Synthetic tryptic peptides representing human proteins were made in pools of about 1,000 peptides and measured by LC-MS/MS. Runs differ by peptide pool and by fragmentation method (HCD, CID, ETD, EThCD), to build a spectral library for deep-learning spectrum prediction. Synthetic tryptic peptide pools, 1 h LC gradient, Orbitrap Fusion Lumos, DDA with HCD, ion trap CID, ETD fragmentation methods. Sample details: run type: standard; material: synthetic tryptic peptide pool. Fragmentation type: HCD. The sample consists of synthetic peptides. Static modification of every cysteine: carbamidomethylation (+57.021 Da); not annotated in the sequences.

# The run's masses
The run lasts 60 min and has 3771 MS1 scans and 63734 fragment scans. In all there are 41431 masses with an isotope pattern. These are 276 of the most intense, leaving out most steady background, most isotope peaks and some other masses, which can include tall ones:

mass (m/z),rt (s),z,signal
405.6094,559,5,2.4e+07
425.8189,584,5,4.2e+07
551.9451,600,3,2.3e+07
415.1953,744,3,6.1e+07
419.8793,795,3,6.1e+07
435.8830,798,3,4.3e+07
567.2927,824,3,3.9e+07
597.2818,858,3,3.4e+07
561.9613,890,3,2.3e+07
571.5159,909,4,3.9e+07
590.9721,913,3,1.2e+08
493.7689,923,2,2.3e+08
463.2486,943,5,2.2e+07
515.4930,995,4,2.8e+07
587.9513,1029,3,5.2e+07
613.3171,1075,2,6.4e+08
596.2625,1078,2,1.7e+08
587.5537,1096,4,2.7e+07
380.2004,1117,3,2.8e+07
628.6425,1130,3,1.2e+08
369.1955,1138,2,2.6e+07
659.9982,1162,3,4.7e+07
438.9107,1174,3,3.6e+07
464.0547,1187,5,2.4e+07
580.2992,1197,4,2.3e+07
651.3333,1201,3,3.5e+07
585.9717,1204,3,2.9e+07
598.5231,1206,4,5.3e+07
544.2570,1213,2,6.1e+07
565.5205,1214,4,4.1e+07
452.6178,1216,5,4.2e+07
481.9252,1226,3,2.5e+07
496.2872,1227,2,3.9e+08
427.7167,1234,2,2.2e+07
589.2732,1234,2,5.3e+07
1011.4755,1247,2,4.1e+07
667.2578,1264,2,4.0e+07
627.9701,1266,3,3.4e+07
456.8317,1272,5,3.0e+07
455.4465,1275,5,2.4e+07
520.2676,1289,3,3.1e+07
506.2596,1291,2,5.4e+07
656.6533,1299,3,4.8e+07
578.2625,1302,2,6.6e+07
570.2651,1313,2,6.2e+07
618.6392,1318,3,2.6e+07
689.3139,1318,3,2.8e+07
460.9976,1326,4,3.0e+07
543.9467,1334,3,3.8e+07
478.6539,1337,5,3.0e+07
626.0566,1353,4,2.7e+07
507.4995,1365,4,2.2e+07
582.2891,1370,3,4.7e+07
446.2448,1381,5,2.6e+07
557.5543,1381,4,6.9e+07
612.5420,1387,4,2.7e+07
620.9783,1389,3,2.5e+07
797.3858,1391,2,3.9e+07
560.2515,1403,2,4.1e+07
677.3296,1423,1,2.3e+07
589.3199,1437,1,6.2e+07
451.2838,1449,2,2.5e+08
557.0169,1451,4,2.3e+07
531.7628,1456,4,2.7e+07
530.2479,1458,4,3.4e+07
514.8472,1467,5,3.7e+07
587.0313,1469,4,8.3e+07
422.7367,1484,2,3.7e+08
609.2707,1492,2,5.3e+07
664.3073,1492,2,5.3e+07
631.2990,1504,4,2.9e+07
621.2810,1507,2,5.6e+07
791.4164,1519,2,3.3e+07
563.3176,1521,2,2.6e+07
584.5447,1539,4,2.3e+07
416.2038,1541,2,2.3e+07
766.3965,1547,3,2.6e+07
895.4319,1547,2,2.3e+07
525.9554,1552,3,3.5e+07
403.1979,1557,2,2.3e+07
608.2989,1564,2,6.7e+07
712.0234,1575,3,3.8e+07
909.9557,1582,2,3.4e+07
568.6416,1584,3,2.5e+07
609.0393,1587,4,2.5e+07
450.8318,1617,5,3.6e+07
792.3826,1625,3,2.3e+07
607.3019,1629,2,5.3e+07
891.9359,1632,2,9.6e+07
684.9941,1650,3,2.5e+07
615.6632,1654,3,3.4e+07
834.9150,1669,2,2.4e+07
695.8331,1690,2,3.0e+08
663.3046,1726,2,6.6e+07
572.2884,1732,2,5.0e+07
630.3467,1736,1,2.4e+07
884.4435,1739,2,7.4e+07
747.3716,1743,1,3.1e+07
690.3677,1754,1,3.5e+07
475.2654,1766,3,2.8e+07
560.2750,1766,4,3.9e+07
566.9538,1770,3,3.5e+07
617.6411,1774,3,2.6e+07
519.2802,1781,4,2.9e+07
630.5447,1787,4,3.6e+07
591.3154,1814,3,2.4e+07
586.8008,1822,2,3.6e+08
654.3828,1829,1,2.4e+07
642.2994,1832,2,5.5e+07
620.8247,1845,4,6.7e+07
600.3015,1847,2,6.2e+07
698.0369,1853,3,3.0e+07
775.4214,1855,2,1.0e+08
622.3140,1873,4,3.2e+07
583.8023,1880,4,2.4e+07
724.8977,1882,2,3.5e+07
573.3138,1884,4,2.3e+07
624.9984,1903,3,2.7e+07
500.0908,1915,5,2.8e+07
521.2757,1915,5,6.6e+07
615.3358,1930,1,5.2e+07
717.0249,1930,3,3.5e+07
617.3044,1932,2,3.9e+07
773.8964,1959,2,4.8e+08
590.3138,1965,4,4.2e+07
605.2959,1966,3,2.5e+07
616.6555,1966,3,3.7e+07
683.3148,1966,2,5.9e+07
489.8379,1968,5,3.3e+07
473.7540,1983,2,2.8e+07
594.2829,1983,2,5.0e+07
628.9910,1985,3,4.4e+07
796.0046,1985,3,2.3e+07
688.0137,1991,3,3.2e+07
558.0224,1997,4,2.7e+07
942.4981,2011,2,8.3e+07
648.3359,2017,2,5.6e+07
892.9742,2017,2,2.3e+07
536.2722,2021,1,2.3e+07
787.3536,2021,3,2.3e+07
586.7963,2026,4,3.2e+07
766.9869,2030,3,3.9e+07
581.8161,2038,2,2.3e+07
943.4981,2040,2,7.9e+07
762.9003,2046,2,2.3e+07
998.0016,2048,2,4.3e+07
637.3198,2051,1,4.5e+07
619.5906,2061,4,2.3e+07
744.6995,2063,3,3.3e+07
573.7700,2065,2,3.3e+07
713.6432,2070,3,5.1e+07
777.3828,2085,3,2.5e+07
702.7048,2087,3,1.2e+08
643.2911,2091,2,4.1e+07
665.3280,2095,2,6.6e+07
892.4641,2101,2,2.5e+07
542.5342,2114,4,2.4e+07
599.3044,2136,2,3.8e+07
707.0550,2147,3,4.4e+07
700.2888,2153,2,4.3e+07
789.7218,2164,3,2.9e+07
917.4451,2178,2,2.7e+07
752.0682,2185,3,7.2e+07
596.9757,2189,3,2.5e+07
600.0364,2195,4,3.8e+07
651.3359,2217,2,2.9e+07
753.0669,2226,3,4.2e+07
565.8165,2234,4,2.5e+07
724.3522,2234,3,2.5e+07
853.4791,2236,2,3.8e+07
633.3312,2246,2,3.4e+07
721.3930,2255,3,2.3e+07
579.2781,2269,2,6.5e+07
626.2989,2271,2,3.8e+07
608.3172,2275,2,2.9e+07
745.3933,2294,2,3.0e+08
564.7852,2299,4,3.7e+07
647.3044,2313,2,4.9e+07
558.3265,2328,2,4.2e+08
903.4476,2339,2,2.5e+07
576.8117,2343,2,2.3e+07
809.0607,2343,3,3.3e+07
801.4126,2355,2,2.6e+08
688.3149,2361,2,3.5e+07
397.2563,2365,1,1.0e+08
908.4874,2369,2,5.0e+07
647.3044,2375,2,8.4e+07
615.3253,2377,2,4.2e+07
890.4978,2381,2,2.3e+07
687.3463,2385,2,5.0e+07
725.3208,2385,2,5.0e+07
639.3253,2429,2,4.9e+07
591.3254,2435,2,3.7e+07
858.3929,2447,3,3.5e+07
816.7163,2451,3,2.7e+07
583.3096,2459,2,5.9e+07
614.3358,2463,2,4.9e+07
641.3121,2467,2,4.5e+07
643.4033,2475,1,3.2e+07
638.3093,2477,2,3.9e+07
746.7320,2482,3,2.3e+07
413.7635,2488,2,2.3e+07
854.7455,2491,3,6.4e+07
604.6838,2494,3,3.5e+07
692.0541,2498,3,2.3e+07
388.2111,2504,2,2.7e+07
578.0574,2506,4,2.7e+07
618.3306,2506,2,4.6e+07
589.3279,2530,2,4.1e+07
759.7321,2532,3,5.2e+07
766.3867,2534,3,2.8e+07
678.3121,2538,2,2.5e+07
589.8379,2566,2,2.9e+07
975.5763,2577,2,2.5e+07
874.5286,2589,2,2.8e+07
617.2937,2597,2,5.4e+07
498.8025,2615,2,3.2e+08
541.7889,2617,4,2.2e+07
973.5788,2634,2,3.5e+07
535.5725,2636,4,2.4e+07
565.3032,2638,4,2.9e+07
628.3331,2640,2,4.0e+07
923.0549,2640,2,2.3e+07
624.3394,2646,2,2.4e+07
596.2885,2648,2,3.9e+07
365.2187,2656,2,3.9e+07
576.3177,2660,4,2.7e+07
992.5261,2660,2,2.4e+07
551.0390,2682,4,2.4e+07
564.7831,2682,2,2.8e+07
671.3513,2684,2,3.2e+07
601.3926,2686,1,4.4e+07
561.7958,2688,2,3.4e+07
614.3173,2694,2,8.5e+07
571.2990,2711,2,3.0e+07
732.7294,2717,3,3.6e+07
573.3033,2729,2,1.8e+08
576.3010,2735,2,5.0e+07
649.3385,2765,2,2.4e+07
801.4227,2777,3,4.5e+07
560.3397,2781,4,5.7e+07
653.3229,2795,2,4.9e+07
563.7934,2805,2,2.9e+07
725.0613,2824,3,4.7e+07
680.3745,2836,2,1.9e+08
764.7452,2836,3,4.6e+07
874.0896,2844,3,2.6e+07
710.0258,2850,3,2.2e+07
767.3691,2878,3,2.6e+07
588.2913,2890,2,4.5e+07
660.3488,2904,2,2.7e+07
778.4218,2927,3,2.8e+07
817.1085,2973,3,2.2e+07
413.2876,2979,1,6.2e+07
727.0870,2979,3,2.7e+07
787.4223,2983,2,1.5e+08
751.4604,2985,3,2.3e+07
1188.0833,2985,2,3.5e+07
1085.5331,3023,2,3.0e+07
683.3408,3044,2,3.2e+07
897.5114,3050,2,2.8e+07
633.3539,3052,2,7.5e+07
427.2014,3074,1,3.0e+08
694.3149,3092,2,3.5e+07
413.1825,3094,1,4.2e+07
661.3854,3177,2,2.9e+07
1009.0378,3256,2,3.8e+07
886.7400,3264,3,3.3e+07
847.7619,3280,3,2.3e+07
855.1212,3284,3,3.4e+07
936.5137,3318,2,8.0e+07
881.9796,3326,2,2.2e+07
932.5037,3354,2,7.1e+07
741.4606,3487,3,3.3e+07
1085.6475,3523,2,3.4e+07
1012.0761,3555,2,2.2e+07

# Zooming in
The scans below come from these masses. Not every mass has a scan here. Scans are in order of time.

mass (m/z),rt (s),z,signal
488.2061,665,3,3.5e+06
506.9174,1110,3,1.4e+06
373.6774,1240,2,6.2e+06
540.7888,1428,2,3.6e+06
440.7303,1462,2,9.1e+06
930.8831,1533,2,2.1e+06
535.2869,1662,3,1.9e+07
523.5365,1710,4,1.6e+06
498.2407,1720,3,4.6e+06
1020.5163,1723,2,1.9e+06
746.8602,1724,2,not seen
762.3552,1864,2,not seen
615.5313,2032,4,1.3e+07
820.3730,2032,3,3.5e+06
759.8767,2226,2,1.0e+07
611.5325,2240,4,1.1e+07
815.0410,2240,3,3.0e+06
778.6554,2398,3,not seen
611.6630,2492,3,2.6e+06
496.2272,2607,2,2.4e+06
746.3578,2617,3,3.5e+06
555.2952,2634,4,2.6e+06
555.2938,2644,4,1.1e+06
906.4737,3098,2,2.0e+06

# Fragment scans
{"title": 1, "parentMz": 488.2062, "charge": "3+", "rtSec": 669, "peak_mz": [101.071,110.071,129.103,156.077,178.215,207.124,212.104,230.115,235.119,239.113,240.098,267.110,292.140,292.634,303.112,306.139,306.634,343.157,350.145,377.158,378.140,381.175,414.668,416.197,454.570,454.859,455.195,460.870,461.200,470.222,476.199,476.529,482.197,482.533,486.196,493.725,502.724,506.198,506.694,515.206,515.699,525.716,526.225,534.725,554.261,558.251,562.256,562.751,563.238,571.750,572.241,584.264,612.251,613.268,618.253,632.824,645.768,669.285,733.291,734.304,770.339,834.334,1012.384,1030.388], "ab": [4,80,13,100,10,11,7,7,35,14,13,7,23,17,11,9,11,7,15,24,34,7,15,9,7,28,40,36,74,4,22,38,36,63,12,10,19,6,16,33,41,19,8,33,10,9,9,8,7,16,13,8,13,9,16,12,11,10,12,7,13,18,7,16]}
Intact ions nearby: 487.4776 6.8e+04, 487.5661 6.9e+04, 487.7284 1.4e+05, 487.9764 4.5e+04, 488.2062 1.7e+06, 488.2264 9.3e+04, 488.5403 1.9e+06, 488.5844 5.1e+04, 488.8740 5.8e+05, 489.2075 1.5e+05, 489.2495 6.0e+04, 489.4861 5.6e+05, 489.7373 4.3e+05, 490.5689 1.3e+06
Labelled peaks:
- y1, 156.077
- y2, 303.112
- y3, 416.197
- y5, 618.253
- y6, 733.291
- y7, 834.334
- y8^2, 486.196
- y9^2, 534.725
- y2-64, 239.113
- y5-64, 554.261
- y6-64, 669.285
- y7-64, 770.339
- y9-64^2, 502.724
- y9-18^2, 525.716
- b2-18, 240.098
- b3-18, 377.158
- b3-17, 378.140
- b5-17, 612.251
- b5-18^2, 306.139
- b5-17^2, 306.634
- b7-17^2, 414.668
- b9-17, 1030.388
- b9-18^2, 515.206
- b9-17^2, 515.699
- b10-18^2, 571.750
- b10-17^2, 572.241
- a1, 101.071
- a2, 230.115
- precursor-18^3, 482.197
- precursor-17^3, 482.533
- internal HP-28, 207.124
- internal HP, 235.119
- internal EH, 267.110
- imm H, 110.071
- y9-18^2 iso1, 526.225
- y6 iso1, 734.304
Peptide call: QEHPHTDSDLM(+15.99)H
Confidence: 0.99
Next best: none

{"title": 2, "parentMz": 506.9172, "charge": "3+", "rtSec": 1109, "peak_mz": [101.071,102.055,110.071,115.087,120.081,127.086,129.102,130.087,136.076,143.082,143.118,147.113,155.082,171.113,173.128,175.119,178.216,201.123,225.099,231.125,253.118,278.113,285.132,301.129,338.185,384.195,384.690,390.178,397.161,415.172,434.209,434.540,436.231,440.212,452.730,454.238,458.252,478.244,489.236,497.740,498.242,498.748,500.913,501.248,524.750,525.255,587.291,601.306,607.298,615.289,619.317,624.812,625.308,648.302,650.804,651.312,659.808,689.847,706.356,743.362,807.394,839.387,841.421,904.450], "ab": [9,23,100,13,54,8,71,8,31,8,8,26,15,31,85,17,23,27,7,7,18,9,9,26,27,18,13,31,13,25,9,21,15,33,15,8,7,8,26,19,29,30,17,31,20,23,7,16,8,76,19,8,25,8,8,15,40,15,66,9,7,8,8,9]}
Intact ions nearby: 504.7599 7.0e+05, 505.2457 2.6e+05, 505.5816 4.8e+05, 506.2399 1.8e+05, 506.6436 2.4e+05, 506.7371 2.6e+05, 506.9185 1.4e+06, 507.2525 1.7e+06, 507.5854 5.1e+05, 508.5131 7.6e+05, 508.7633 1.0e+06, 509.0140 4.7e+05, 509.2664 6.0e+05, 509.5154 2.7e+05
Labelled peaks:
- y2, 253.118
- y3, 390.178
- y5, 619.317
- y6, 706.356
- y7, 807.394
- y8, 904.450
- y8^2, 452.730
- y11^2, 659.808
- y11^3, 440.212
- b2, 201.123
- b3, 338.185
- b4, 501.248
- b5, 615.289
- y5-18, 601.306
- y11-18^2, 650.804
- y11-17^2, 651.312
- b11-18^2, 624.812
- b11-17^2, 625.308
- a2, 173.128
- a5, 587.291
- precursor-18^3, 500.913
- internal YN, 278.113
- internal HF, 285.132
- internal HY, 301.129
- internal HYN, 415.172
- internal STKH, 454.238
- imm H, 110.071
- imm F, 120.081
- imm Y, 136.076
Peptide call: TVHYNPTSTKHFS
Confidence: 0.99
Next best: none

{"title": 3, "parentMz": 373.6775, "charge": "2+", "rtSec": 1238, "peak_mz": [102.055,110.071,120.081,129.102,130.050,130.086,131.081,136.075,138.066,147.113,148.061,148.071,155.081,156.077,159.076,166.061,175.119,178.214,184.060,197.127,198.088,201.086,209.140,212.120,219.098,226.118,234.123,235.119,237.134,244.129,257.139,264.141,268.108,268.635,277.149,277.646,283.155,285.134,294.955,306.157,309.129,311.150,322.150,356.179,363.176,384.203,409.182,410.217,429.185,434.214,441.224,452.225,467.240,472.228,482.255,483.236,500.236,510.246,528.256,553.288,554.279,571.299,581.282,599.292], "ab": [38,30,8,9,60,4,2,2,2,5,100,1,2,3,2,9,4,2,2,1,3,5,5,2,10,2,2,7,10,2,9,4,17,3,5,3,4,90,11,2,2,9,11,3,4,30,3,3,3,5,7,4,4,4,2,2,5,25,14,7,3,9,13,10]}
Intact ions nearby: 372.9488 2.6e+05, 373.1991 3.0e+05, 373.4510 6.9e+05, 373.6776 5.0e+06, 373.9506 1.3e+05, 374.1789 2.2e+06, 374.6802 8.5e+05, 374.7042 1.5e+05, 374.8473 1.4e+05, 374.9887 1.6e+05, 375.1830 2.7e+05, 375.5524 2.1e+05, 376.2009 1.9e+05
Labelled peaks:
- y1, 148.061
- y2, 219.098
- b2, 285.134
- b3, 384.203
- b4, 441.224
- b5, 528.256
- b6, 599.292
- y1-18, 130.050
- y2-18, 201.086
- b5-18, 510.246
- b6-18, 581.282
- a2, 257.139
- a6, 571.299
- internal SA-28, 131.081
- internal SA, 159.076
- internal HV-28, 209.140
- internal VGS-18, 226.118
- internal HV, 237.134
- internal VGS, 244.129
- imm E, 102.055
- imm H, 110.071
- imm F, 120.081
Peptide call: FHVGSAE
Confidence: 0.99
Next best: none

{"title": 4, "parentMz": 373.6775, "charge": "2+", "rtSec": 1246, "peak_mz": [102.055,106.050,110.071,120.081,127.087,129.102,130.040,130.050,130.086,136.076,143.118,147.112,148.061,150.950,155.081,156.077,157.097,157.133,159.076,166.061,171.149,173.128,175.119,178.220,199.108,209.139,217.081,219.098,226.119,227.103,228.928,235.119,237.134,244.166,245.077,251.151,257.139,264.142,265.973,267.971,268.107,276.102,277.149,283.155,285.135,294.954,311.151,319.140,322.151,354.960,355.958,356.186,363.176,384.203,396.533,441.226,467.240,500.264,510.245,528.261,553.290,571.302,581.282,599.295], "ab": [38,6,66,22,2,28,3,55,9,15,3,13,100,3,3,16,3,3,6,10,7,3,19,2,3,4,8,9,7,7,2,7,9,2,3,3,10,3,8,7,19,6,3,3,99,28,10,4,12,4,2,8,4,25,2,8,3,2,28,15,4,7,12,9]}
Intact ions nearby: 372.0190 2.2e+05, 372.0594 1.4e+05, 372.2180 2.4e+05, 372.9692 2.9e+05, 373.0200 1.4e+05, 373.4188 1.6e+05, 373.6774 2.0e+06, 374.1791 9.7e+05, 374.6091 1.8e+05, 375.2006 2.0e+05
The same precursor as scan 3 and at about the same time. The peaks in common include that scan's b2, b3, b4, b5, b6, y1 and y2.
Labelled peaks:
- y1, 148.061
- y2, 219.098
- b2, 285.135
- b3, 384.203
- b4, 441.226
- b5, 528.261
- b6, 599.295
- y1-18, 130.050
- b5-18, 510.245
- b6-18, 581.282
- a2, 257.139
- a5, 500.264
- a6, 571.302
- internal VG-28, 129.102
- internal VG, 157.097
- internal SA, 159.076
- internal HV-28, 209.139
- internal HV, 237.134
- imm E, 102.055
- imm H, 110.071
- imm F, 120.081
Peptide call: FHVGSAE
Confidence: 0.99
Next best: none

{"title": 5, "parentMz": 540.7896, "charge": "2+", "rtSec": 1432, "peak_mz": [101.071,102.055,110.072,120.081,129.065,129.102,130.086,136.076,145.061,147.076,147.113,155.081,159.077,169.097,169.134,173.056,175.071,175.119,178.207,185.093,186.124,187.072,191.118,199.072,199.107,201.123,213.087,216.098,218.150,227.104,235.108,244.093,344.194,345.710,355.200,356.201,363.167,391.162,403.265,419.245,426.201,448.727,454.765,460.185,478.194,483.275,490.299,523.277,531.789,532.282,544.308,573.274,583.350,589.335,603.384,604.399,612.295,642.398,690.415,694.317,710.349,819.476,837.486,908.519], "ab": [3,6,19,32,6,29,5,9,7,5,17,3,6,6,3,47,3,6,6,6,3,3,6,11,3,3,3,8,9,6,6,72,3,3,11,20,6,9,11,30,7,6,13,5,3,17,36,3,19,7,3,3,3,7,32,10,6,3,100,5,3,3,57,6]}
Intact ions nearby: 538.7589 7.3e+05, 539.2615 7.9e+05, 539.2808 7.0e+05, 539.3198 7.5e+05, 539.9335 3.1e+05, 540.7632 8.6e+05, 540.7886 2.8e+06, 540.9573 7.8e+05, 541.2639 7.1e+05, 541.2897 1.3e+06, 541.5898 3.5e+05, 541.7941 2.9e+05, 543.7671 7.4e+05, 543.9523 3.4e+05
Labelled peaks:
- y1, 147.113
- y2, 218.150
- y4, 403.265
- y5, 490.299
- y6, 603.384
- y7, 690.415
- y7^2, 345.710
- y8, 837.486
- y8^2, 419.245
- y9, 908.519
- y9^2, 454.765
- y10^2, 483.275
- b2, 173.056
- b3, 244.093
- b4, 391.162
- b5, 478.194
- y1-18, 129.102
- y1-17, 130.086
- y2-17, 201.123
- y8-18, 819.476
- b5-18, 460.185
- a2, 145.061
- a3, 216.098
- a4, 363.167
- internal GA-28, 101.071
- internal GA, 129.065
- internal GK, 186.124
- internal FS, 235.108
- internal SGKA, 344.194
- imm F, 120.081
Peptide call: DGAFSLSGKAK
Confidence: 0.99
Next best: none

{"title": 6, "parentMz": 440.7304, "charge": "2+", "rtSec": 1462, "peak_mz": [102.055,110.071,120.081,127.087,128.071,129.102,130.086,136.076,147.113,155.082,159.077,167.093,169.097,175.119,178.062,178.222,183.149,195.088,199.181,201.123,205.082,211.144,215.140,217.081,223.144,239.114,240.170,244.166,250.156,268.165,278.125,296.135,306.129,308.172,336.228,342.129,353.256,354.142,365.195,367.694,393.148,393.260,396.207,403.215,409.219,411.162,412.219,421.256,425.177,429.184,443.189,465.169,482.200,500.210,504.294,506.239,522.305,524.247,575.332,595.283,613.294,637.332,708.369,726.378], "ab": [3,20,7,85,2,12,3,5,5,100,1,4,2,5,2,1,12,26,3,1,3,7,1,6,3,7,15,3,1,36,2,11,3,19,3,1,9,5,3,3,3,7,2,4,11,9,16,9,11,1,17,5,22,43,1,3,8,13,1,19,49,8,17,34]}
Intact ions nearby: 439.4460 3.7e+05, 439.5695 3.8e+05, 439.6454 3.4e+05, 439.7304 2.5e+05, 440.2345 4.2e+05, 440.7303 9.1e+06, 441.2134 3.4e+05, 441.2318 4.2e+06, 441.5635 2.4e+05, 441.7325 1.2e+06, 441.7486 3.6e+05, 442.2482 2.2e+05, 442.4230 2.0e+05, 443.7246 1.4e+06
Labelled peaks:
- y2, 205.082
- y3, 306.129
- y4, 443.189
- y5, 500.210
- y6, 613.294
- y7, 726.378
- y8^2, 412.219
- b2, 155.082
- b3, 268.165
- b6, 575.332
- b8^2, 396.207
- y4-18, 425.177
- y5-18, 482.200
- y6-18, 595.283
- y7-18, 708.369
- y8-18^2, 403.215
- b3-18, 250.156
- a2, 127.087
- a3, 240.170
- internal GH-28, 167.093
- internal PL-28, 183.149
- internal GH, 195.088
- internal PL, 211.144
- internal TD, 217.081
- internal HT, 239.114
- internal GHT-18, 278.125
- internal GHT, 296.135
- internal LGH, 308.172
- internal HTD, 354.142
- internal LGHT, 409.219
- internal GHTD, 411.162
- internal LLGH, 421.256
- imm H, 110.071
Peptide call: GPLLGHTDA
Confidence: 0.99
Next best: none

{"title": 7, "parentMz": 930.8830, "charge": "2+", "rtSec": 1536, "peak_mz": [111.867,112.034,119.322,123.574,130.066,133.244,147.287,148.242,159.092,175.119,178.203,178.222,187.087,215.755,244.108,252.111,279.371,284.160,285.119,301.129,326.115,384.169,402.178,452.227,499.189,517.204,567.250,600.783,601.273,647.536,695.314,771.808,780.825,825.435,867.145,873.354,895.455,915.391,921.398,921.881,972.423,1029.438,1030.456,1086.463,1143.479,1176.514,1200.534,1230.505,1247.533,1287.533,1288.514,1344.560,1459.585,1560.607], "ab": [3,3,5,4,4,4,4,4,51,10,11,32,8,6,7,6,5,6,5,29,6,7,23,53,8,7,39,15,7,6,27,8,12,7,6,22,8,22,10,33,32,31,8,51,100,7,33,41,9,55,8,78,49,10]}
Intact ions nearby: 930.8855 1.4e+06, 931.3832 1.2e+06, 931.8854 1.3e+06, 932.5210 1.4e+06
Labelled peaks:
- y1, 175.119
- y4, 452.227
- y5, 567.250
- y6, 695.314
- y8, 915.391
- y9, 972.423
- y10, 1029.438
- y11, 1086.463
- y12, 1143.479
- y13, 1230.505
- y14, 1287.533
- y15, 1344.560
- y16, 1459.585
- y17, 1560.607
- y17^2, 780.825
- b3, 301.129
- b4, 402.178
- b5, 517.204
- y17-18^2, 771.808
- b4-18, 384.169
- b5-18, 499.189
- precursor-18^2, 921.881
- internal GW, 244.108
- imm W, 159.092
- y10 iso1, 1030.456
Peptide call: GGWTDGGSGGGGGYQDGGYR
Confidence: 0.99
Next best: none

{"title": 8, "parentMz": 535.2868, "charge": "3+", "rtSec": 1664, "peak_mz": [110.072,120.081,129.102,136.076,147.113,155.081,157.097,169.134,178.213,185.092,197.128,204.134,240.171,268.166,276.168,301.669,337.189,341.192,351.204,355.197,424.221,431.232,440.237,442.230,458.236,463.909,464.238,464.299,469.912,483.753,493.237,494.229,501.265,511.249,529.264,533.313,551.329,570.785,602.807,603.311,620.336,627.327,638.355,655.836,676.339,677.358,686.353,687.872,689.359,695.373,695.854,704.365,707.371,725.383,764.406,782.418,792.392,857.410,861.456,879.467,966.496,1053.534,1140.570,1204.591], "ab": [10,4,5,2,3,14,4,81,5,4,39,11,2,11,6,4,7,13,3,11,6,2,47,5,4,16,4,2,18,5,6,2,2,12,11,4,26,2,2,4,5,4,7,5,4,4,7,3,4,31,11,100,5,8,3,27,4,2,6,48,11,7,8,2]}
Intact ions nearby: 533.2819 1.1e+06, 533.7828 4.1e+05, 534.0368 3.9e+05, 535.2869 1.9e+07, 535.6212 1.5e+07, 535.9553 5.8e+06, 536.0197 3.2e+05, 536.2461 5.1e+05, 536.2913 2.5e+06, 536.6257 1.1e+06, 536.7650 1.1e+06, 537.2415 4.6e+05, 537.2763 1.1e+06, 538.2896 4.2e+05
Labelled peaks:
- y1, 147.113
- y2, 204.134
- y3, 341.192
- y5^2, 276.168
- y7, 695.373
- y8, 782.418
- y9, 879.467
- y9^2, 440.237
- y10^2, 483.753
- y12, 1140.570
- y12^2, 570.785
- y13^2, 627.327
- y14^2, 655.836
- y15^2, 704.365
- y15^3, 469.912
- b2, 197.128
- b4, 351.204
- b7, 638.355
- b8, 725.383
- b11, 966.496
- b12, 1053.534
- y1-18, 129.102
- y8-18, 764.406
- y9-18, 861.456
- y9-18^2, 431.232
- y15-17^2, 695.854
- b6-18, 533.313
- b7-18, 620.336
- b8-18, 707.371
- a2, 169.134
- internal PG, 155.081
- internal SP-28, 157.097
- internal SP, 185.092
- internal PGL, 268.166
- internal PGLS, 355.197
- internal PGLSS, 442.230
- internal PGLSSS, 529.264
- imm H, 110.072
Peptide call: PVPGLSSSPSGSPLHGK
Confidence: 0.99
Next best: none

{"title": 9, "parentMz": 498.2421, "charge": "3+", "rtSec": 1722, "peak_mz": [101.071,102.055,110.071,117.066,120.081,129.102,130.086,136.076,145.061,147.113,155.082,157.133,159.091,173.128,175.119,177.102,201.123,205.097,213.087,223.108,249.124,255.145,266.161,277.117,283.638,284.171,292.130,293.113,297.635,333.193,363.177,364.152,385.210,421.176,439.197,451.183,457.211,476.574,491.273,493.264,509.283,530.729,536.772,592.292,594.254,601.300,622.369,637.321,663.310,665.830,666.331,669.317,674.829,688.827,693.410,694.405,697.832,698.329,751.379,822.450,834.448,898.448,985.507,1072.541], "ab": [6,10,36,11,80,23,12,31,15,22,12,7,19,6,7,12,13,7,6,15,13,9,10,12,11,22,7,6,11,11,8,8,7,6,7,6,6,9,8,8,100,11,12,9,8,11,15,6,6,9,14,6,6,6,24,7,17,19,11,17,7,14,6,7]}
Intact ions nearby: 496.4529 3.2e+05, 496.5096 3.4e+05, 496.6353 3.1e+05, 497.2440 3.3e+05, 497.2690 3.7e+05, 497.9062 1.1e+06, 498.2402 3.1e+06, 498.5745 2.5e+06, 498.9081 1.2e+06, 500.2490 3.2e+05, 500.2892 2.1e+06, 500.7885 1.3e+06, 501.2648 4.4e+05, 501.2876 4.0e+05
Labelled peaks:
- y1, 147.113
- y2, 284.171
- y4, 509.283
- y4^2, 255.145
- y5, 622.369
- y6, 693.410
- y7, 822.450
- y8, 985.507
- y8^2, 493.264
- y9, 1072.541
- y9^2, 536.772
- y10^2, 601.300
- y11^2, 674.829
- b2, 145.061
- b3, 292.130
- b4, 421.176
- y1-18, 129.102
- y1-17, 130.086
- y2-18, 266.161
- y4-18, 491.273
- y10-18^2, 592.292
- y11-18^2, 665.830
- a2, 117.066
- internal GF-28, 177.102
- internal GF, 205.097
- internal FE-28, 249.124
- internal FE, 277.117
- internal YE, 293.113
- internal PQH, 363.177
- internal FES, 364.152
- internal SYEA, 451.183
- imm Q, 101.071
- imm E, 102.055
- imm H, 110.071
- imm F, 120.081
- imm Y, 136.076
- y6 iso1, 694.405
Peptide call: SGFESYEALPQHK
Confidence: 0.99
Next best: none

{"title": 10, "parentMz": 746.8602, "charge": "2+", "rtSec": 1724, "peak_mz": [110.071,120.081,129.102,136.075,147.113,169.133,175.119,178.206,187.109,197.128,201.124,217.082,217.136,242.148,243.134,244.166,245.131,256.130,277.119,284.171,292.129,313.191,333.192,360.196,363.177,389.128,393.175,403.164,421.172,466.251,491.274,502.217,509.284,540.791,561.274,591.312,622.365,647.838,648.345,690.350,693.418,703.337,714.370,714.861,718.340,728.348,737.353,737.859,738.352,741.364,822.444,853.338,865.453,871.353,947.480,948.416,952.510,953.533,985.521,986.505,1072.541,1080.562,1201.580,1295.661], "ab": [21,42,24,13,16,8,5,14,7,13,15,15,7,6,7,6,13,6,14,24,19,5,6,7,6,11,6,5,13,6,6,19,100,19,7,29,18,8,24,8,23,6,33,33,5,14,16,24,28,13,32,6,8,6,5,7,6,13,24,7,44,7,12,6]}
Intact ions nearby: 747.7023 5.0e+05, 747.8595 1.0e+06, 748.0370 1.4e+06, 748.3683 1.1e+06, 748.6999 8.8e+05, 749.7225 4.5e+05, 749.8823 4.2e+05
Same neutral mass as scan 9, in a different charge state and at about the same time. Shared peaks include scan 9's b4, y1, y2, y4, y5, y7, y8 and y9.
Labelled peaks:
- y1, 147.113
- y2, 284.171
- y4, 509.284
- y5, 622.365
- y7, 822.444
- y8, 985.521
- y9, 1072.541
- y10, 1201.580
- y12^2, 703.337
- b3, 292.129
- b4, 421.172
- b8, 871.353
- y1-18, 129.102
- y4-18, 491.274
- b4-18, 403.164
- b8-18, 853.338
- a4, 393.175
- precursor-18^2, 737.859
- precursor-17^2, 738.352
- internal ES, 217.082
- internal FE, 277.119
- internal PQH, 363.177
- imm H, 110.071
- imm F, 120.081
- imm Y, 136.075
Peptide call: SGFESYEALPQHK
Confidence: 0.99
Next best: none

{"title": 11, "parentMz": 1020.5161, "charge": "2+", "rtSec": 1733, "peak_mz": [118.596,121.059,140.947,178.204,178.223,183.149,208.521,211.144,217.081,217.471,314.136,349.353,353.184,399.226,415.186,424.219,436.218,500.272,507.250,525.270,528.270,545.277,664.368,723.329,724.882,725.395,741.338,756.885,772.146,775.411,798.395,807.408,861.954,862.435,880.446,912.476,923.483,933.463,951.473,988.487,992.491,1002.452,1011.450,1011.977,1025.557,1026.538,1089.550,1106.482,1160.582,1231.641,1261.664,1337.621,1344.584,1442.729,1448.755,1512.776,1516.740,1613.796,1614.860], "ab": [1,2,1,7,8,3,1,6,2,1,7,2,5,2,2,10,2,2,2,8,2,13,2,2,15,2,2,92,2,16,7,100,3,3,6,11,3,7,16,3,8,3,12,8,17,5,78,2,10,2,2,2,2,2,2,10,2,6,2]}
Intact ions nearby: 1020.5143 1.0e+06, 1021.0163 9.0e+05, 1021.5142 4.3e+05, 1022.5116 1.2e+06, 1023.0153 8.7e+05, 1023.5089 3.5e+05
Labelled peaks:
- y7, 798.395
- y9, 992.491
- y10, 1089.550
- y10^2, 545.277
- y11, 1160.582
- y12, 1261.664
- y15, 1516.740
- y16, 1613.796
- y16^2, 807.408
- y18^2, 912.476
- b2, 217.081
- b3, 314.136
- b9, 880.446
- b10, 951.473
- y10-64, 1025.557
- y16-64^2, 775.411
- b9-18, 862.435
- b10-18, 933.463
- a10, 923.483
- precursor-17^2, 1011.977
- internal PL-28, 183.149
- internal PL, 211.144
- internal PPSA, 353.184
- internal PPSATA, 525.270
Peptide call: SEPLPPSATAPPPPGPM(+15.99)QPR
Confidence: 0.90
Next best: none

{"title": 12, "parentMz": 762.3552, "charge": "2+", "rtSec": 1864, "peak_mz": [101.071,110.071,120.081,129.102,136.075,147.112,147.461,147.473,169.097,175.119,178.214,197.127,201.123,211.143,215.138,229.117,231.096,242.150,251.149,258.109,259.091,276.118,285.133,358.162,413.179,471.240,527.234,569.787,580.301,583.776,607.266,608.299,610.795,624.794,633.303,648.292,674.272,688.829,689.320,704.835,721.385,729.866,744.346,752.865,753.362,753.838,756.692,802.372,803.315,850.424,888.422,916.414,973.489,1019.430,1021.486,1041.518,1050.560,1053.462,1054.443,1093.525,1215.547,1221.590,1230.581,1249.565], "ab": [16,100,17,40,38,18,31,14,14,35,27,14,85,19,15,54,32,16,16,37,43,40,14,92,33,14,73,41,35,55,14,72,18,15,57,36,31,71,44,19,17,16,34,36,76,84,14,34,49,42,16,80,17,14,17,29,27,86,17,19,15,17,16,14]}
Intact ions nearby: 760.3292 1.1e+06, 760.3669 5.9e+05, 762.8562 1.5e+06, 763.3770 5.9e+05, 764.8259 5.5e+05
Labelled peaks:
- y2, 276.118
- y3, 413.179
- y6, 674.272
- y7, 803.315
- y8, 916.414
- y9, 1053.462
- y9^2, 527.234
- y10^2, 583.776
- y11^2, 648.292
- y12^2, 704.835
- b2, 229.117
- b3, 358.162
- b4, 471.240
- b5, 608.299
- b6, 721.385
- b7, 850.424
- b11^2, 624.794
- b12^2, 688.829
- y2-18, 258.109
- y2-17, 259.091
- b10-18, 1093.525
- b11-18, 1230.581
- a2, 201.123
- a5, 580.301
- precursor-18^2, 753.362
- precursor-17^2, 753.838
- internal LH, 251.149
- imm Q, 101.071
- imm H, 110.071
- b12^2 iso1, 689.320
Peptide call: DIELHLESSSHQE
Confidence: 0.99
Next best: none

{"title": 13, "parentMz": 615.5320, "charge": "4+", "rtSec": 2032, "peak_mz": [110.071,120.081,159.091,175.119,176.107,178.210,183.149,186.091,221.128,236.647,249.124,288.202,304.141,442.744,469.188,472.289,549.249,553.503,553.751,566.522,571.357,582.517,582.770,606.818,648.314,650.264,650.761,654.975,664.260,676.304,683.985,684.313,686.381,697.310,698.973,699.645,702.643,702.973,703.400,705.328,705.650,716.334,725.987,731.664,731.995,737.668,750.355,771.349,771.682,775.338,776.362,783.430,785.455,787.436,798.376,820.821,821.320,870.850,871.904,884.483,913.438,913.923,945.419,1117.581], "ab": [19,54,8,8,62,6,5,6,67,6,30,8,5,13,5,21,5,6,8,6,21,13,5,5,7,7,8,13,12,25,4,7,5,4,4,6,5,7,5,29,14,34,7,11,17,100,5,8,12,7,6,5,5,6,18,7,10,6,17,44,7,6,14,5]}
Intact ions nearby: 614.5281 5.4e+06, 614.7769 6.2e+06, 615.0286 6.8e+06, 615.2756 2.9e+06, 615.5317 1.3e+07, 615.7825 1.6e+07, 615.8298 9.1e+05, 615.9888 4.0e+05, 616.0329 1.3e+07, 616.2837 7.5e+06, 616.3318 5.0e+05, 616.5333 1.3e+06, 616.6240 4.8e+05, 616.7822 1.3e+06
Labelled peaks:
- y1, 175.119
- y2, 288.202
- y4, 472.289
- y4^2, 236.647
- y5, 571.357
- y6, 686.381
- y7, 787.436
- y8, 884.483
- y8^2, 442.744
- y11^2, 648.314
- y12^2, 705.328
- y13^2, 798.376
- y14^2, 871.904
- y15^2, 945.419
- y16^3, 676.304
- y18^3, 737.668
- y18^4, 553.503
- y19^3, 771.349
- b2, 249.124
- y10-18, 1117.581
- y15-64^2, 913.438
- a2, 221.128
- internal PSHM(+15.99), 469.188
- imm H, 110.071
- imm F, 120.081
- imm W, 159.091
- y18^4 iso1, 553.751
- y19^3 iso1, 771.682
Peptide call: FTPSHM(+15.99)FWNCNHPTDVPSIR
Confidence: 0.99
Next best: none

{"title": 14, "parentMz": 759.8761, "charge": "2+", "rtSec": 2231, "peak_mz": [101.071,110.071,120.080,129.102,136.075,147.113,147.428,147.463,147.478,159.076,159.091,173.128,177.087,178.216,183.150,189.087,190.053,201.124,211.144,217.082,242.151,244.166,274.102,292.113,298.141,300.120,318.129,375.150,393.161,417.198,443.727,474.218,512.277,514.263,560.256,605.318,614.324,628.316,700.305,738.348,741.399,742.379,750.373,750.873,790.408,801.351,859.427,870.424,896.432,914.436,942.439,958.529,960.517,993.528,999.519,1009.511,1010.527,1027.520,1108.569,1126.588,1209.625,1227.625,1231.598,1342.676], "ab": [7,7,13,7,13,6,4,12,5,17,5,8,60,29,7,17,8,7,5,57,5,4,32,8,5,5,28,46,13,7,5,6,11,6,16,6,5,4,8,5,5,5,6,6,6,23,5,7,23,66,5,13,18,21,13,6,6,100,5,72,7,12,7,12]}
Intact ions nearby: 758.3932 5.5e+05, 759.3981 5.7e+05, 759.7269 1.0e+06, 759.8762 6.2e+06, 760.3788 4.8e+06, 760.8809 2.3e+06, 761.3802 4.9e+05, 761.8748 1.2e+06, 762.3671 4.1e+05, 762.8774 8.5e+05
Labelled peaks:
- y2, 177.087
- y3, 292.113
- y4, 393.161
- y6, 605.318
- b2, 159.076
- b6, 700.305
- b7, 801.351
- b8, 914.436
- b9, 1027.520
- b9^2, 514.263
- b10, 1126.588
- b11^2, 614.324
- y3-18, 274.102
- y4-18, 375.150
- y5-18, 474.218
- b8-18, 896.432
- b9-18, 1009.511
- b10-18, 1108.569
- b11-18, 1209.625
- a9, 999.519
- precursor-18^2, 750.873
- internal VT-28, 173.128
- internal TD-28, 189.087
- internal VT, 201.124
- internal TD, 217.082
- internal TDT-18, 300.120
- internal TDT, 318.129
- internal VTDT, 417.198
- imm Q, 101.071
- imm H, 110.071
- imm F, 120.080
- b9-18 iso1, 1010.527
Peptide call: SAQFEHTLLVTDTG
Confidence: 0.99
Next best: none

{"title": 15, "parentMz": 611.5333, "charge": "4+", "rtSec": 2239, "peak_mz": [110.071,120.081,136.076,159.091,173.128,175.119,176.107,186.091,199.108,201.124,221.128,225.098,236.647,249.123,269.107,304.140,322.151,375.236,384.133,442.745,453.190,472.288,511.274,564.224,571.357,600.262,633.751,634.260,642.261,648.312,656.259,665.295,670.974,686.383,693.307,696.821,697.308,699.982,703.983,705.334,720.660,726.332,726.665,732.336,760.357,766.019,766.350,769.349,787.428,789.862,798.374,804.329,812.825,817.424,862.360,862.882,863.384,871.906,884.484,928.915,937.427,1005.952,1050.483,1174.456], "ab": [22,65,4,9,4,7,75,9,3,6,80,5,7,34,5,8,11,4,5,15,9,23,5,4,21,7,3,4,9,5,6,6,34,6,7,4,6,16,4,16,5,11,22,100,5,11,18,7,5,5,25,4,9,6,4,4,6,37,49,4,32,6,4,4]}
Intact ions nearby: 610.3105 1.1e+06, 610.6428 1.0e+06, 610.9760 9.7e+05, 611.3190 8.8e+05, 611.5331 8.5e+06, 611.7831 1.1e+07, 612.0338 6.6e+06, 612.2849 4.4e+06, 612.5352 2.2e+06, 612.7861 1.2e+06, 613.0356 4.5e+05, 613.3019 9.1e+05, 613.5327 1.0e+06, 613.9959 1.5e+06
Relative to scan 13, the neutral mass is about 15.99 Da lighter. Recurring here: that scan's y6, y7, y8, y8^2, y11^2, y12^2, y13^2 and y14^2. Shifted by that mass, divided by the ion's charge: that scan's y15^2 to 937.427, y16^3 to 670.974, y18^3 to 732.336, y19^3 to 766.019.
Labelled peaks:
- y1, 175.119
- y3, 375.236
- y4, 472.288
- y4^2, 236.647
- y5, 571.357
- y6, 686.383
- y7, 787.428
- y8, 884.484
- y8^2, 442.745
- y9^2, 511.274
- y11^2, 648.312
- y12^2, 705.334
- y13^2, 798.374
- y14^2, 871.906
- y15^2, 937.427
- y16^2, 1005.952
- y16^3, 670.974
- y17^3, 699.982
- y18^3, 732.336
- y19^3, 766.019
- b2, 249.123
- y12-17^2, 696.821
- y13-17^2, 789.862
- y15-17^2, 928.915
- a2, 221.128
- internal SI-28, 173.128
- internal TP, 199.108
- internal SI, 201.124
- internal SH, 225.098
- internal HM, 269.107
- internal PSH-18, 304.140
- internal PSH, 322.151
- internal PSHM, 453.190
- internal PSHMF, 600.262
- imm H, 110.071
- imm F, 120.081
- imm W, 159.091
- y19^3 iso1, 766.350
Peptide call: FTPSHMFWNCNHPTDVPSIR
Confidence: 0.99
Next best: none

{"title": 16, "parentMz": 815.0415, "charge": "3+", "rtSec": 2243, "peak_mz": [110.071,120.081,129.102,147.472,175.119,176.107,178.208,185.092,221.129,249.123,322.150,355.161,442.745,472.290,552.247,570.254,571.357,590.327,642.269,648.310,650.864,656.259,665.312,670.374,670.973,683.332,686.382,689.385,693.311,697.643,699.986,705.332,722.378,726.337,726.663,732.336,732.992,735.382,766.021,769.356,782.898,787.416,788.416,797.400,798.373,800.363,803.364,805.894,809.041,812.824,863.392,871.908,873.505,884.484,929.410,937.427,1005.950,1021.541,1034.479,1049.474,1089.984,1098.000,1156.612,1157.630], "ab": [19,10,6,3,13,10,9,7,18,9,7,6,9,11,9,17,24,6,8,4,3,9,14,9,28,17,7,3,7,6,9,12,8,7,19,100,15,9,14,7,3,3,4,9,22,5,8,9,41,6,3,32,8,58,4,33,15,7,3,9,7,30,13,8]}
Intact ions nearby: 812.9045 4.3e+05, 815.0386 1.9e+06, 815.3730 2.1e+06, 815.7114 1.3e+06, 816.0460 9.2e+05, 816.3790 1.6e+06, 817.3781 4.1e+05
The same neutral mass as scan 15, in a different charge state and at about the same time. Shared peaks include that scan's y12^2, y13^2, y14^2, y15^2, y16^2, y17^3, y18^3 and y19^3.
Labelled peaks:
- y1, 175.119
- y4, 472.290
- y5, 571.357
- y6, 686.382
- y8, 884.484
- y8^2, 442.745
- y9, 1021.541
- y11^2, 648.310
- y12^2, 705.332
- y13^2, 798.373
- y14^2, 871.908
- y15^2, 937.427
- y16^2, 1005.950
- y17^2, 1049.474
- y17^3, 699.986
- y18^2, 1098.000
- y18^3, 732.336
- y19^3, 766.021
- b2, 249.123
- y14-17^2, 863.392
- a2, 221.129
- precursor-18^3, 809.041
- internal PS, 185.092
- internal PSH, 322.150
- imm H, 110.071
- imm F, 120.081
Peptide call: FTPSHMFWNCNHPTDVPSIR
Confidence: 0.99
Next best: none

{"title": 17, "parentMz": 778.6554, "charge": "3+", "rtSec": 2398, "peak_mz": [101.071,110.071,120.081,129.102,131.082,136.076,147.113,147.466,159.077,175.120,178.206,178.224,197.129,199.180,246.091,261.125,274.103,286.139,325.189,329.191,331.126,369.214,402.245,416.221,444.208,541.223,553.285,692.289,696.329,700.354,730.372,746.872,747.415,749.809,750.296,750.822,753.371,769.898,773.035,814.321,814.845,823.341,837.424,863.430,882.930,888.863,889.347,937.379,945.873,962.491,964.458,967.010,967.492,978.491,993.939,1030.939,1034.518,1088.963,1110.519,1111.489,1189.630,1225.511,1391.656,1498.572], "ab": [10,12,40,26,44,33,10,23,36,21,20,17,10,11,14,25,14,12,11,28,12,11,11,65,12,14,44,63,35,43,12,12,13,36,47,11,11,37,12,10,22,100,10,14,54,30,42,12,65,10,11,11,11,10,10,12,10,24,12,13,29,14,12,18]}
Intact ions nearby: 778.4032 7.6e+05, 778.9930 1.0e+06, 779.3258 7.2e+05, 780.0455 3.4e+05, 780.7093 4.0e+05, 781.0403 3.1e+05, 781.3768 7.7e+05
Labelled peaks:
- y1, 175.120
- y3, 329.191
- y4, 416.221
- y5, 553.285
- y6, 700.354
- y7, 863.430
- y10, 1225.511
- y12^2, 692.289
- y13, 1498.572
- y13^2, 749.809
- y14^2, 823.341
- y15^2, 888.863
- y16^2, 945.873
- y18^2, 1030.939
- b2, 159.077
- b3, 274.103
- b4, 331.126
- b5, 444.208
- y14-18^2, 814.321
- y14-17^2, 814.845
- y16-17^2, 937.379
- b6-17, 541.223
- a2, 131.082
- internal NM, 246.091
- internal DGL, 286.139
- imm H, 110.071
- imm F, 120.081
- imm Y, 136.076
Peptide call: SADGLNMFDGTDSCYFHSGPR
Confidence: 0.99
Next best: none

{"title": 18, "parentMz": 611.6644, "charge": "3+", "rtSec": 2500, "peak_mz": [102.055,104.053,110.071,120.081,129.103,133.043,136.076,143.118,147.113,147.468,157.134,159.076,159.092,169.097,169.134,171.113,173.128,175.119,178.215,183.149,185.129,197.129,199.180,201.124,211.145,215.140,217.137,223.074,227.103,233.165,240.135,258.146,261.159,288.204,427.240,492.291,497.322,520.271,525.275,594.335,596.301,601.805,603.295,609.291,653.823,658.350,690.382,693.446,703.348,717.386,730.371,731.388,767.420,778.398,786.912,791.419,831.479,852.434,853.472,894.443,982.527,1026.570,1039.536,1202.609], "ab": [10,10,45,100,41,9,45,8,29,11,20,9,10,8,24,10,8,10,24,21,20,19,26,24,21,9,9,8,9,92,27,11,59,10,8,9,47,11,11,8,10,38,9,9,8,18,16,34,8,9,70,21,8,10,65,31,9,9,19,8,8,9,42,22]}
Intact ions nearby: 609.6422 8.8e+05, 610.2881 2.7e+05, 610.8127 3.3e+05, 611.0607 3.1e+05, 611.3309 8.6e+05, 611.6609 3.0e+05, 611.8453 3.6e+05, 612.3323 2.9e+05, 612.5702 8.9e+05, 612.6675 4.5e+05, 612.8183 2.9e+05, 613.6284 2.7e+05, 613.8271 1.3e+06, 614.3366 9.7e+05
Labelled peaks:
- y1, 175.119
- y4, 497.322
- y6, 693.446
- y7, 853.472
- y7^2, 427.240
- y8, 982.527
- y9, 1039.536
- y9^2, 520.271
- y10, 1202.609
- y10^2, 601.805
- y11^2, 658.350
- y13^2, 730.371
- y14^2, 786.912
- b2, 261.159
- y14-17^2, 778.398
- a2, 233.165
- internal LG-28, 143.118
- internal PV-28, 169.134
- internal LG, 171.113
- internal SI-28, 173.128
- internal PV, 197.129
- internal SI, 201.124
- internal LGS-18, 240.135
- internal LGS, 258.146
- imm E, 102.055
- imm F, 120.081
- imm C(cam), 133.043
- imm Y, 136.076
Peptide call: FLLGSIYGECPVPKPR
Confidence: 0.99
Next best: none

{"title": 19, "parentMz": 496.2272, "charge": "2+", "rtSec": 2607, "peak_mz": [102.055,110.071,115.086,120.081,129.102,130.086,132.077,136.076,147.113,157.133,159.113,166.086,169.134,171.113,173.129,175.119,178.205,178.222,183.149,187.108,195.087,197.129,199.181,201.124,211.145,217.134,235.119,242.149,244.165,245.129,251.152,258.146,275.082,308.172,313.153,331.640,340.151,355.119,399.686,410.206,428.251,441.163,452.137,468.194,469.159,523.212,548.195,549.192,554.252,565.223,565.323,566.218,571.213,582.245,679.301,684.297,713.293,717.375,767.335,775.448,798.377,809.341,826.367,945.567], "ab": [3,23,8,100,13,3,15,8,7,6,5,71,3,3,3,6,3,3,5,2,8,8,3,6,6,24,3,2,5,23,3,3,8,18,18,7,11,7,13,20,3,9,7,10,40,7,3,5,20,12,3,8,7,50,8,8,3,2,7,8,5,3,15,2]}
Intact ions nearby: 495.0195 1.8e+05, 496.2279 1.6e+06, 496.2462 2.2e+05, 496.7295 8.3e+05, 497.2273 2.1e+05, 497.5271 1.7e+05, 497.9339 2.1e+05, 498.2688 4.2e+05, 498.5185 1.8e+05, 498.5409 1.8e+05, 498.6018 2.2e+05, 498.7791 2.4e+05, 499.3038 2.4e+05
Labelled peaks:
- y1, 166.086
- y2, 313.153
- y3, 410.206
- y6, 717.375
- b2, 275.082
- b4, 469.159
- b5, 582.245
- b6, 679.301
- b6^2, 340.151
- b7, 826.367
- b4-17, 452.137
- b5-17, 565.223
- b6-17^2, 331.640
- b7-17, 809.341
- a4, 441.163
- a5, 554.252
- a7, 798.377
- internal IP-28, 183.149
- internal GH, 195.087
- internal IP, 211.145
- internal PF-28, 217.134
- internal PF, 245.129
- internal HI, 251.152
- internal GHI, 308.172
- internal CGH, 355.119
- imm H, 110.071
- imm F, 120.081
- b5-17 iso1, 566.218
Peptide call: NCGHIPFF
Confidence: 0.99
Next best: none

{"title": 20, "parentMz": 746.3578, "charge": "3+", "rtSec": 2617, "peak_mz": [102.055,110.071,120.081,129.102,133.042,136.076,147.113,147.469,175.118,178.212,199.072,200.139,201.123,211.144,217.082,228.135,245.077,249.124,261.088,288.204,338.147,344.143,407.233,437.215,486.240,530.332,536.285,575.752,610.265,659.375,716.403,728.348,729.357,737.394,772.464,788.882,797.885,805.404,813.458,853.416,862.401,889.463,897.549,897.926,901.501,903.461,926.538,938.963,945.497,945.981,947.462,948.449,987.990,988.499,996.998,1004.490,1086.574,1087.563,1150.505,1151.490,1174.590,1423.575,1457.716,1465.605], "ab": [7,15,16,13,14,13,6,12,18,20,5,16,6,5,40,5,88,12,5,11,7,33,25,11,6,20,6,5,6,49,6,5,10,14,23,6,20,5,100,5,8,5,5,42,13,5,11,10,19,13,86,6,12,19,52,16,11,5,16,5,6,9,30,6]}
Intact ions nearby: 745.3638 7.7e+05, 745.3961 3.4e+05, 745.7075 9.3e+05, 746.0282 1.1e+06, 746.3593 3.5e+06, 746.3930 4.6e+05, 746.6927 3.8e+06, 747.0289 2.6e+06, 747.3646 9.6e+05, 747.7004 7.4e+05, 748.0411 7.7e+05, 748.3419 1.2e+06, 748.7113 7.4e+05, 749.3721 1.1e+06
Labelled peaks:
- y1, 175.118
- y2, 288.204
- y4, 530.332
- y5, 659.375
- y6, 772.464
- y7, 901.501
- y9, 1087.563
- y10, 1174.590
- y13, 1457.716
- y13^2, 729.357
- y14^2, 797.885
- y15^2, 862.401
- y16^2, 897.926
- y17^2, 947.462
- y18^2, 996.998
- b2, 245.077
- b3, 344.143
- b11, 1150.505
- b11^2, 575.752
- b14, 1465.605
- y14-18^2, 788.882
- y15-18^2, 853.416
- y17-17^2, 938.963
- y18-18^2, 987.990
- y18-17^2, 988.499
- a2, 217.082
- internal AEH, 338.147
- internal VAEH, 437.215
- imm E, 102.055
- imm H, 110.071
- b11 iso1, 1151.490
Peptide call: DEVVAEHPDASGEEIEELLR
Confidence: 0.99
Next best: none

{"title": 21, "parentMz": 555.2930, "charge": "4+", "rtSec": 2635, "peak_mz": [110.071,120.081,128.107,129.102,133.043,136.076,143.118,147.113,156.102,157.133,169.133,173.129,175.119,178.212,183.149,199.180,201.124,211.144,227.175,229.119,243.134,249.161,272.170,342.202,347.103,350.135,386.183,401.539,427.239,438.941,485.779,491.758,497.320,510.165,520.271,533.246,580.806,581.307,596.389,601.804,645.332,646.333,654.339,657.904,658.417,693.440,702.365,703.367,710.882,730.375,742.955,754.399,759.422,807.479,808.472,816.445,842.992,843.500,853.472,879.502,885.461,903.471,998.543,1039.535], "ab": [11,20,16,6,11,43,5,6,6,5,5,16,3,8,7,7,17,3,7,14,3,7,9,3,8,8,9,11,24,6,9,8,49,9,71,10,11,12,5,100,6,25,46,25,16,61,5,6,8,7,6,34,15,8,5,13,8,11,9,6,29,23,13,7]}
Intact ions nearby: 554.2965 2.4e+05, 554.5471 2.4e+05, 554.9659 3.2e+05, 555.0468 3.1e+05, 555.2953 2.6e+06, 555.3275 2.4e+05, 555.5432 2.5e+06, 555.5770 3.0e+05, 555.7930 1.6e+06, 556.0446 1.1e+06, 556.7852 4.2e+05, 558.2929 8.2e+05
Relative to scan 18, this peptide measures about 385.17 Da heavier. Shared peaks include scan 18's y4, y6, y7, y7^2, y9, y9^2, y10^2 and y13^2. Moved by the same mass: that scan's b2 to 646.333 (b5 here).
Labelled peaks:
- y1, 175.119
- y2, 272.170
- y4, 497.320
- y4^2, 249.161
- y5, 596.389
- y6, 693.440
- y7, 853.472
- y7^2, 427.239
- y8^2, 491.758
- y9, 1039.535
- y9^2, 520.271
- y10^2, 601.804
- y10^3, 401.539
- y13^2, 730.375
- b3, 386.183
- b4, 533.246
- b5, 646.333
- b6, 759.422
- b7, 816.445
- b8, 903.471
- b8-18, 885.461
- b9-18, 998.543
- b10-18^2, 581.307
- internal SI-28, 173.129
- internal LL-28, 199.180
- internal SI, 201.124
- internal LL, 227.175
- internal GEC, 347.103
- internal YGE, 350.135
- internal YGEC, 510.165
- imm H, 110.071
- imm F, 120.081
- imm C(cam), 133.043
- imm Y, 136.076
Peptide call: TFHFLLGSIYGECPVPKPR
Confidence: 0.99
Next best: none

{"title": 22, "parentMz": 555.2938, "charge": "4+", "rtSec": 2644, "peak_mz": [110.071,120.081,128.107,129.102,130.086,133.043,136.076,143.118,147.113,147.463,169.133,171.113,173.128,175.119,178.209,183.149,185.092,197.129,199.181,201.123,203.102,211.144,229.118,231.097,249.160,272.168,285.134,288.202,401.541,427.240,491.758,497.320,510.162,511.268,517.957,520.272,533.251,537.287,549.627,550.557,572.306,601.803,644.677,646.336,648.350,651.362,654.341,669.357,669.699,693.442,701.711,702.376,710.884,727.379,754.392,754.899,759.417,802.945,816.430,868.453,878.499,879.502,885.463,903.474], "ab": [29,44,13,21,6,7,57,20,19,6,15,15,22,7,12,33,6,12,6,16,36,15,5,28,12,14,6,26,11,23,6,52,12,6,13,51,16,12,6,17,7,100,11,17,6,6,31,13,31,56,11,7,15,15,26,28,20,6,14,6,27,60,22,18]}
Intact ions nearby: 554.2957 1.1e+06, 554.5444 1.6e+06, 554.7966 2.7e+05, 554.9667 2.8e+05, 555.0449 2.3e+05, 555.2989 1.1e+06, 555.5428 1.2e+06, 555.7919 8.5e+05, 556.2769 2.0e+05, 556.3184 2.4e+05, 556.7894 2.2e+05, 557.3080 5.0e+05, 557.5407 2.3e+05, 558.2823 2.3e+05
The same precursor as scan 21 and at about the same time. The peaks in common include scan 21's y4, y4^2, y6, y7^2, y8^2, y9^2, y10^2 and y10^3.
Labelled peaks:
- y1, 175.119
- y2, 272.168
- y4, 497.320
- y4^2, 249.160
- y6, 693.442
- y7^2, 427.240
- y8^2, 491.758
- y9^2, 520.272
- y10^2, 601.803
- y10^3, 401.541
- b4, 533.251
- b5, 646.336
- b6, 759.417
- b7, 816.430
- b8, 903.474
- y9-18^2, 511.268
- b8-18, 885.463
- internal LG-28, 143.118
- internal PV-28, 169.133
- internal LG, 171.113
- internal SI-28, 173.128
- internal PV, 197.129
- internal SI, 201.123
- internal FH, 285.134
- internal YGEC, 510.162
- imm H, 110.071
- imm F, 120.081
- imm C(cam), 133.043
- imm Y, 136.076
Peptide call: TFHFLLGSIYGECPVPKPR
Confidence: 0.99
Next best: none

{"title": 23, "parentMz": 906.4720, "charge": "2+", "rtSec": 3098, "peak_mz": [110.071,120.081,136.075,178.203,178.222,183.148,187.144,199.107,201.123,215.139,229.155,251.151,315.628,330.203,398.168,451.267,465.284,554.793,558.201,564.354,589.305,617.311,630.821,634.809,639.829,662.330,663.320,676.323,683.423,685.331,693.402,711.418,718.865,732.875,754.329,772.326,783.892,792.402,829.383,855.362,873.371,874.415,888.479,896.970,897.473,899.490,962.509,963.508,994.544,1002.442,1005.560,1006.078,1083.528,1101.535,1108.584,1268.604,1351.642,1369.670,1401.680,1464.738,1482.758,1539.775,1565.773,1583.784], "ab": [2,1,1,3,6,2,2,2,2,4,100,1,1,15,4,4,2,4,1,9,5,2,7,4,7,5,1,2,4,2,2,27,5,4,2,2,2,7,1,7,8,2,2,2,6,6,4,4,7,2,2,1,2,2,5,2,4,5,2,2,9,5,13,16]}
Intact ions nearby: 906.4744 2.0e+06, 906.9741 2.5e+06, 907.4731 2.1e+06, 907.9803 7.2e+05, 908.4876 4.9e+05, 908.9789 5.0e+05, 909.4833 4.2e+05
Labelled peaks:
- y2, 229.155
- y3, 330.203
- y10, 1101.535
- b2, 201.123
- b4, 451.267
- b5, 564.354
- b6, 711.418
- b9, 994.544
- b10, 1108.584
- b10^2, 554.793
- b11, 1268.604
- b11^2, 634.809
- b12, 1369.670
- b12^2, 685.331
- b13, 1482.758
- b14, 1583.784
- b14^2, 792.402
- y10-18, 1083.528
- b6-18, 693.402
- b12-18, 1351.642
- b12-18^2, 676.323
- b13-18, 1464.738
- b13-18^2, 732.875
- b14-18, 1565.773
- b14-17^2, 783.892
- a6, 683.423
- precursor-18^2, 897.473
- internal TL-28, 187.144
- internal TP, 199.107
- internal TL, 215.139
- internal LH, 251.151
- internal PGEN, 398.168
- internal TLHL, 465.284
- internal PGENC, 558.201
- imm H, 110.071
- imm F, 120.081
Peptide call: VTLHLFPGENCTLTPL
Confidence: 0.99
Next best: none

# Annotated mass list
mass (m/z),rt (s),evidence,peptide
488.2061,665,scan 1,QEHPHTDSDLM(+15.99)H
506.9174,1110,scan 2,TVHYNPTSTKHFS
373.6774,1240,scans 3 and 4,FHVGSAE
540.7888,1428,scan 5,DGAFSLSGKAK
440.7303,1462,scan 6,GPLLGHTDA
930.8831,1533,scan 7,GGWTDGGSGGGGGYQDGGYR
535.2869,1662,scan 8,PVPGLSSSPSGSPLHGK
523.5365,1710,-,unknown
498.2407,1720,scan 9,SGFESYEALPQHK
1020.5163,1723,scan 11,SEPLPPSATAPPPPGPM(+15.99)QPR
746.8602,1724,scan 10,SGFESYEALPQHK
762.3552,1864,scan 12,DIELHLESSSHQE
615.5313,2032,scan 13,FTPSHM(+15.99)FWNCNHPTDVPSIR
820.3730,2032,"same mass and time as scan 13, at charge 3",FTPSHM(+15.99)FWNCNHPTDVPSIR
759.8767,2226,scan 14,SAQFEHTLLVTDTG
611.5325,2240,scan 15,FTPSHMFWNCNHPTDVPSIR
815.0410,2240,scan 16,FTPSHMFWNCNHPTDVPSIR
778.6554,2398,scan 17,SADGLNMFDGTDSCYFHSGPR
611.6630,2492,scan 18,FLLGSIYGECPVPKPR
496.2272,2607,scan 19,NCGHIPFF
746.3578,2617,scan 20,DEVVAEHPDASGEEIEELLR
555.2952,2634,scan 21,TFHFLLGSIYGECPVPKPR
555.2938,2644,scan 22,TFHFLLGSIYGECPVPKPR
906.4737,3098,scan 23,VTLHLFPGENCTLTPL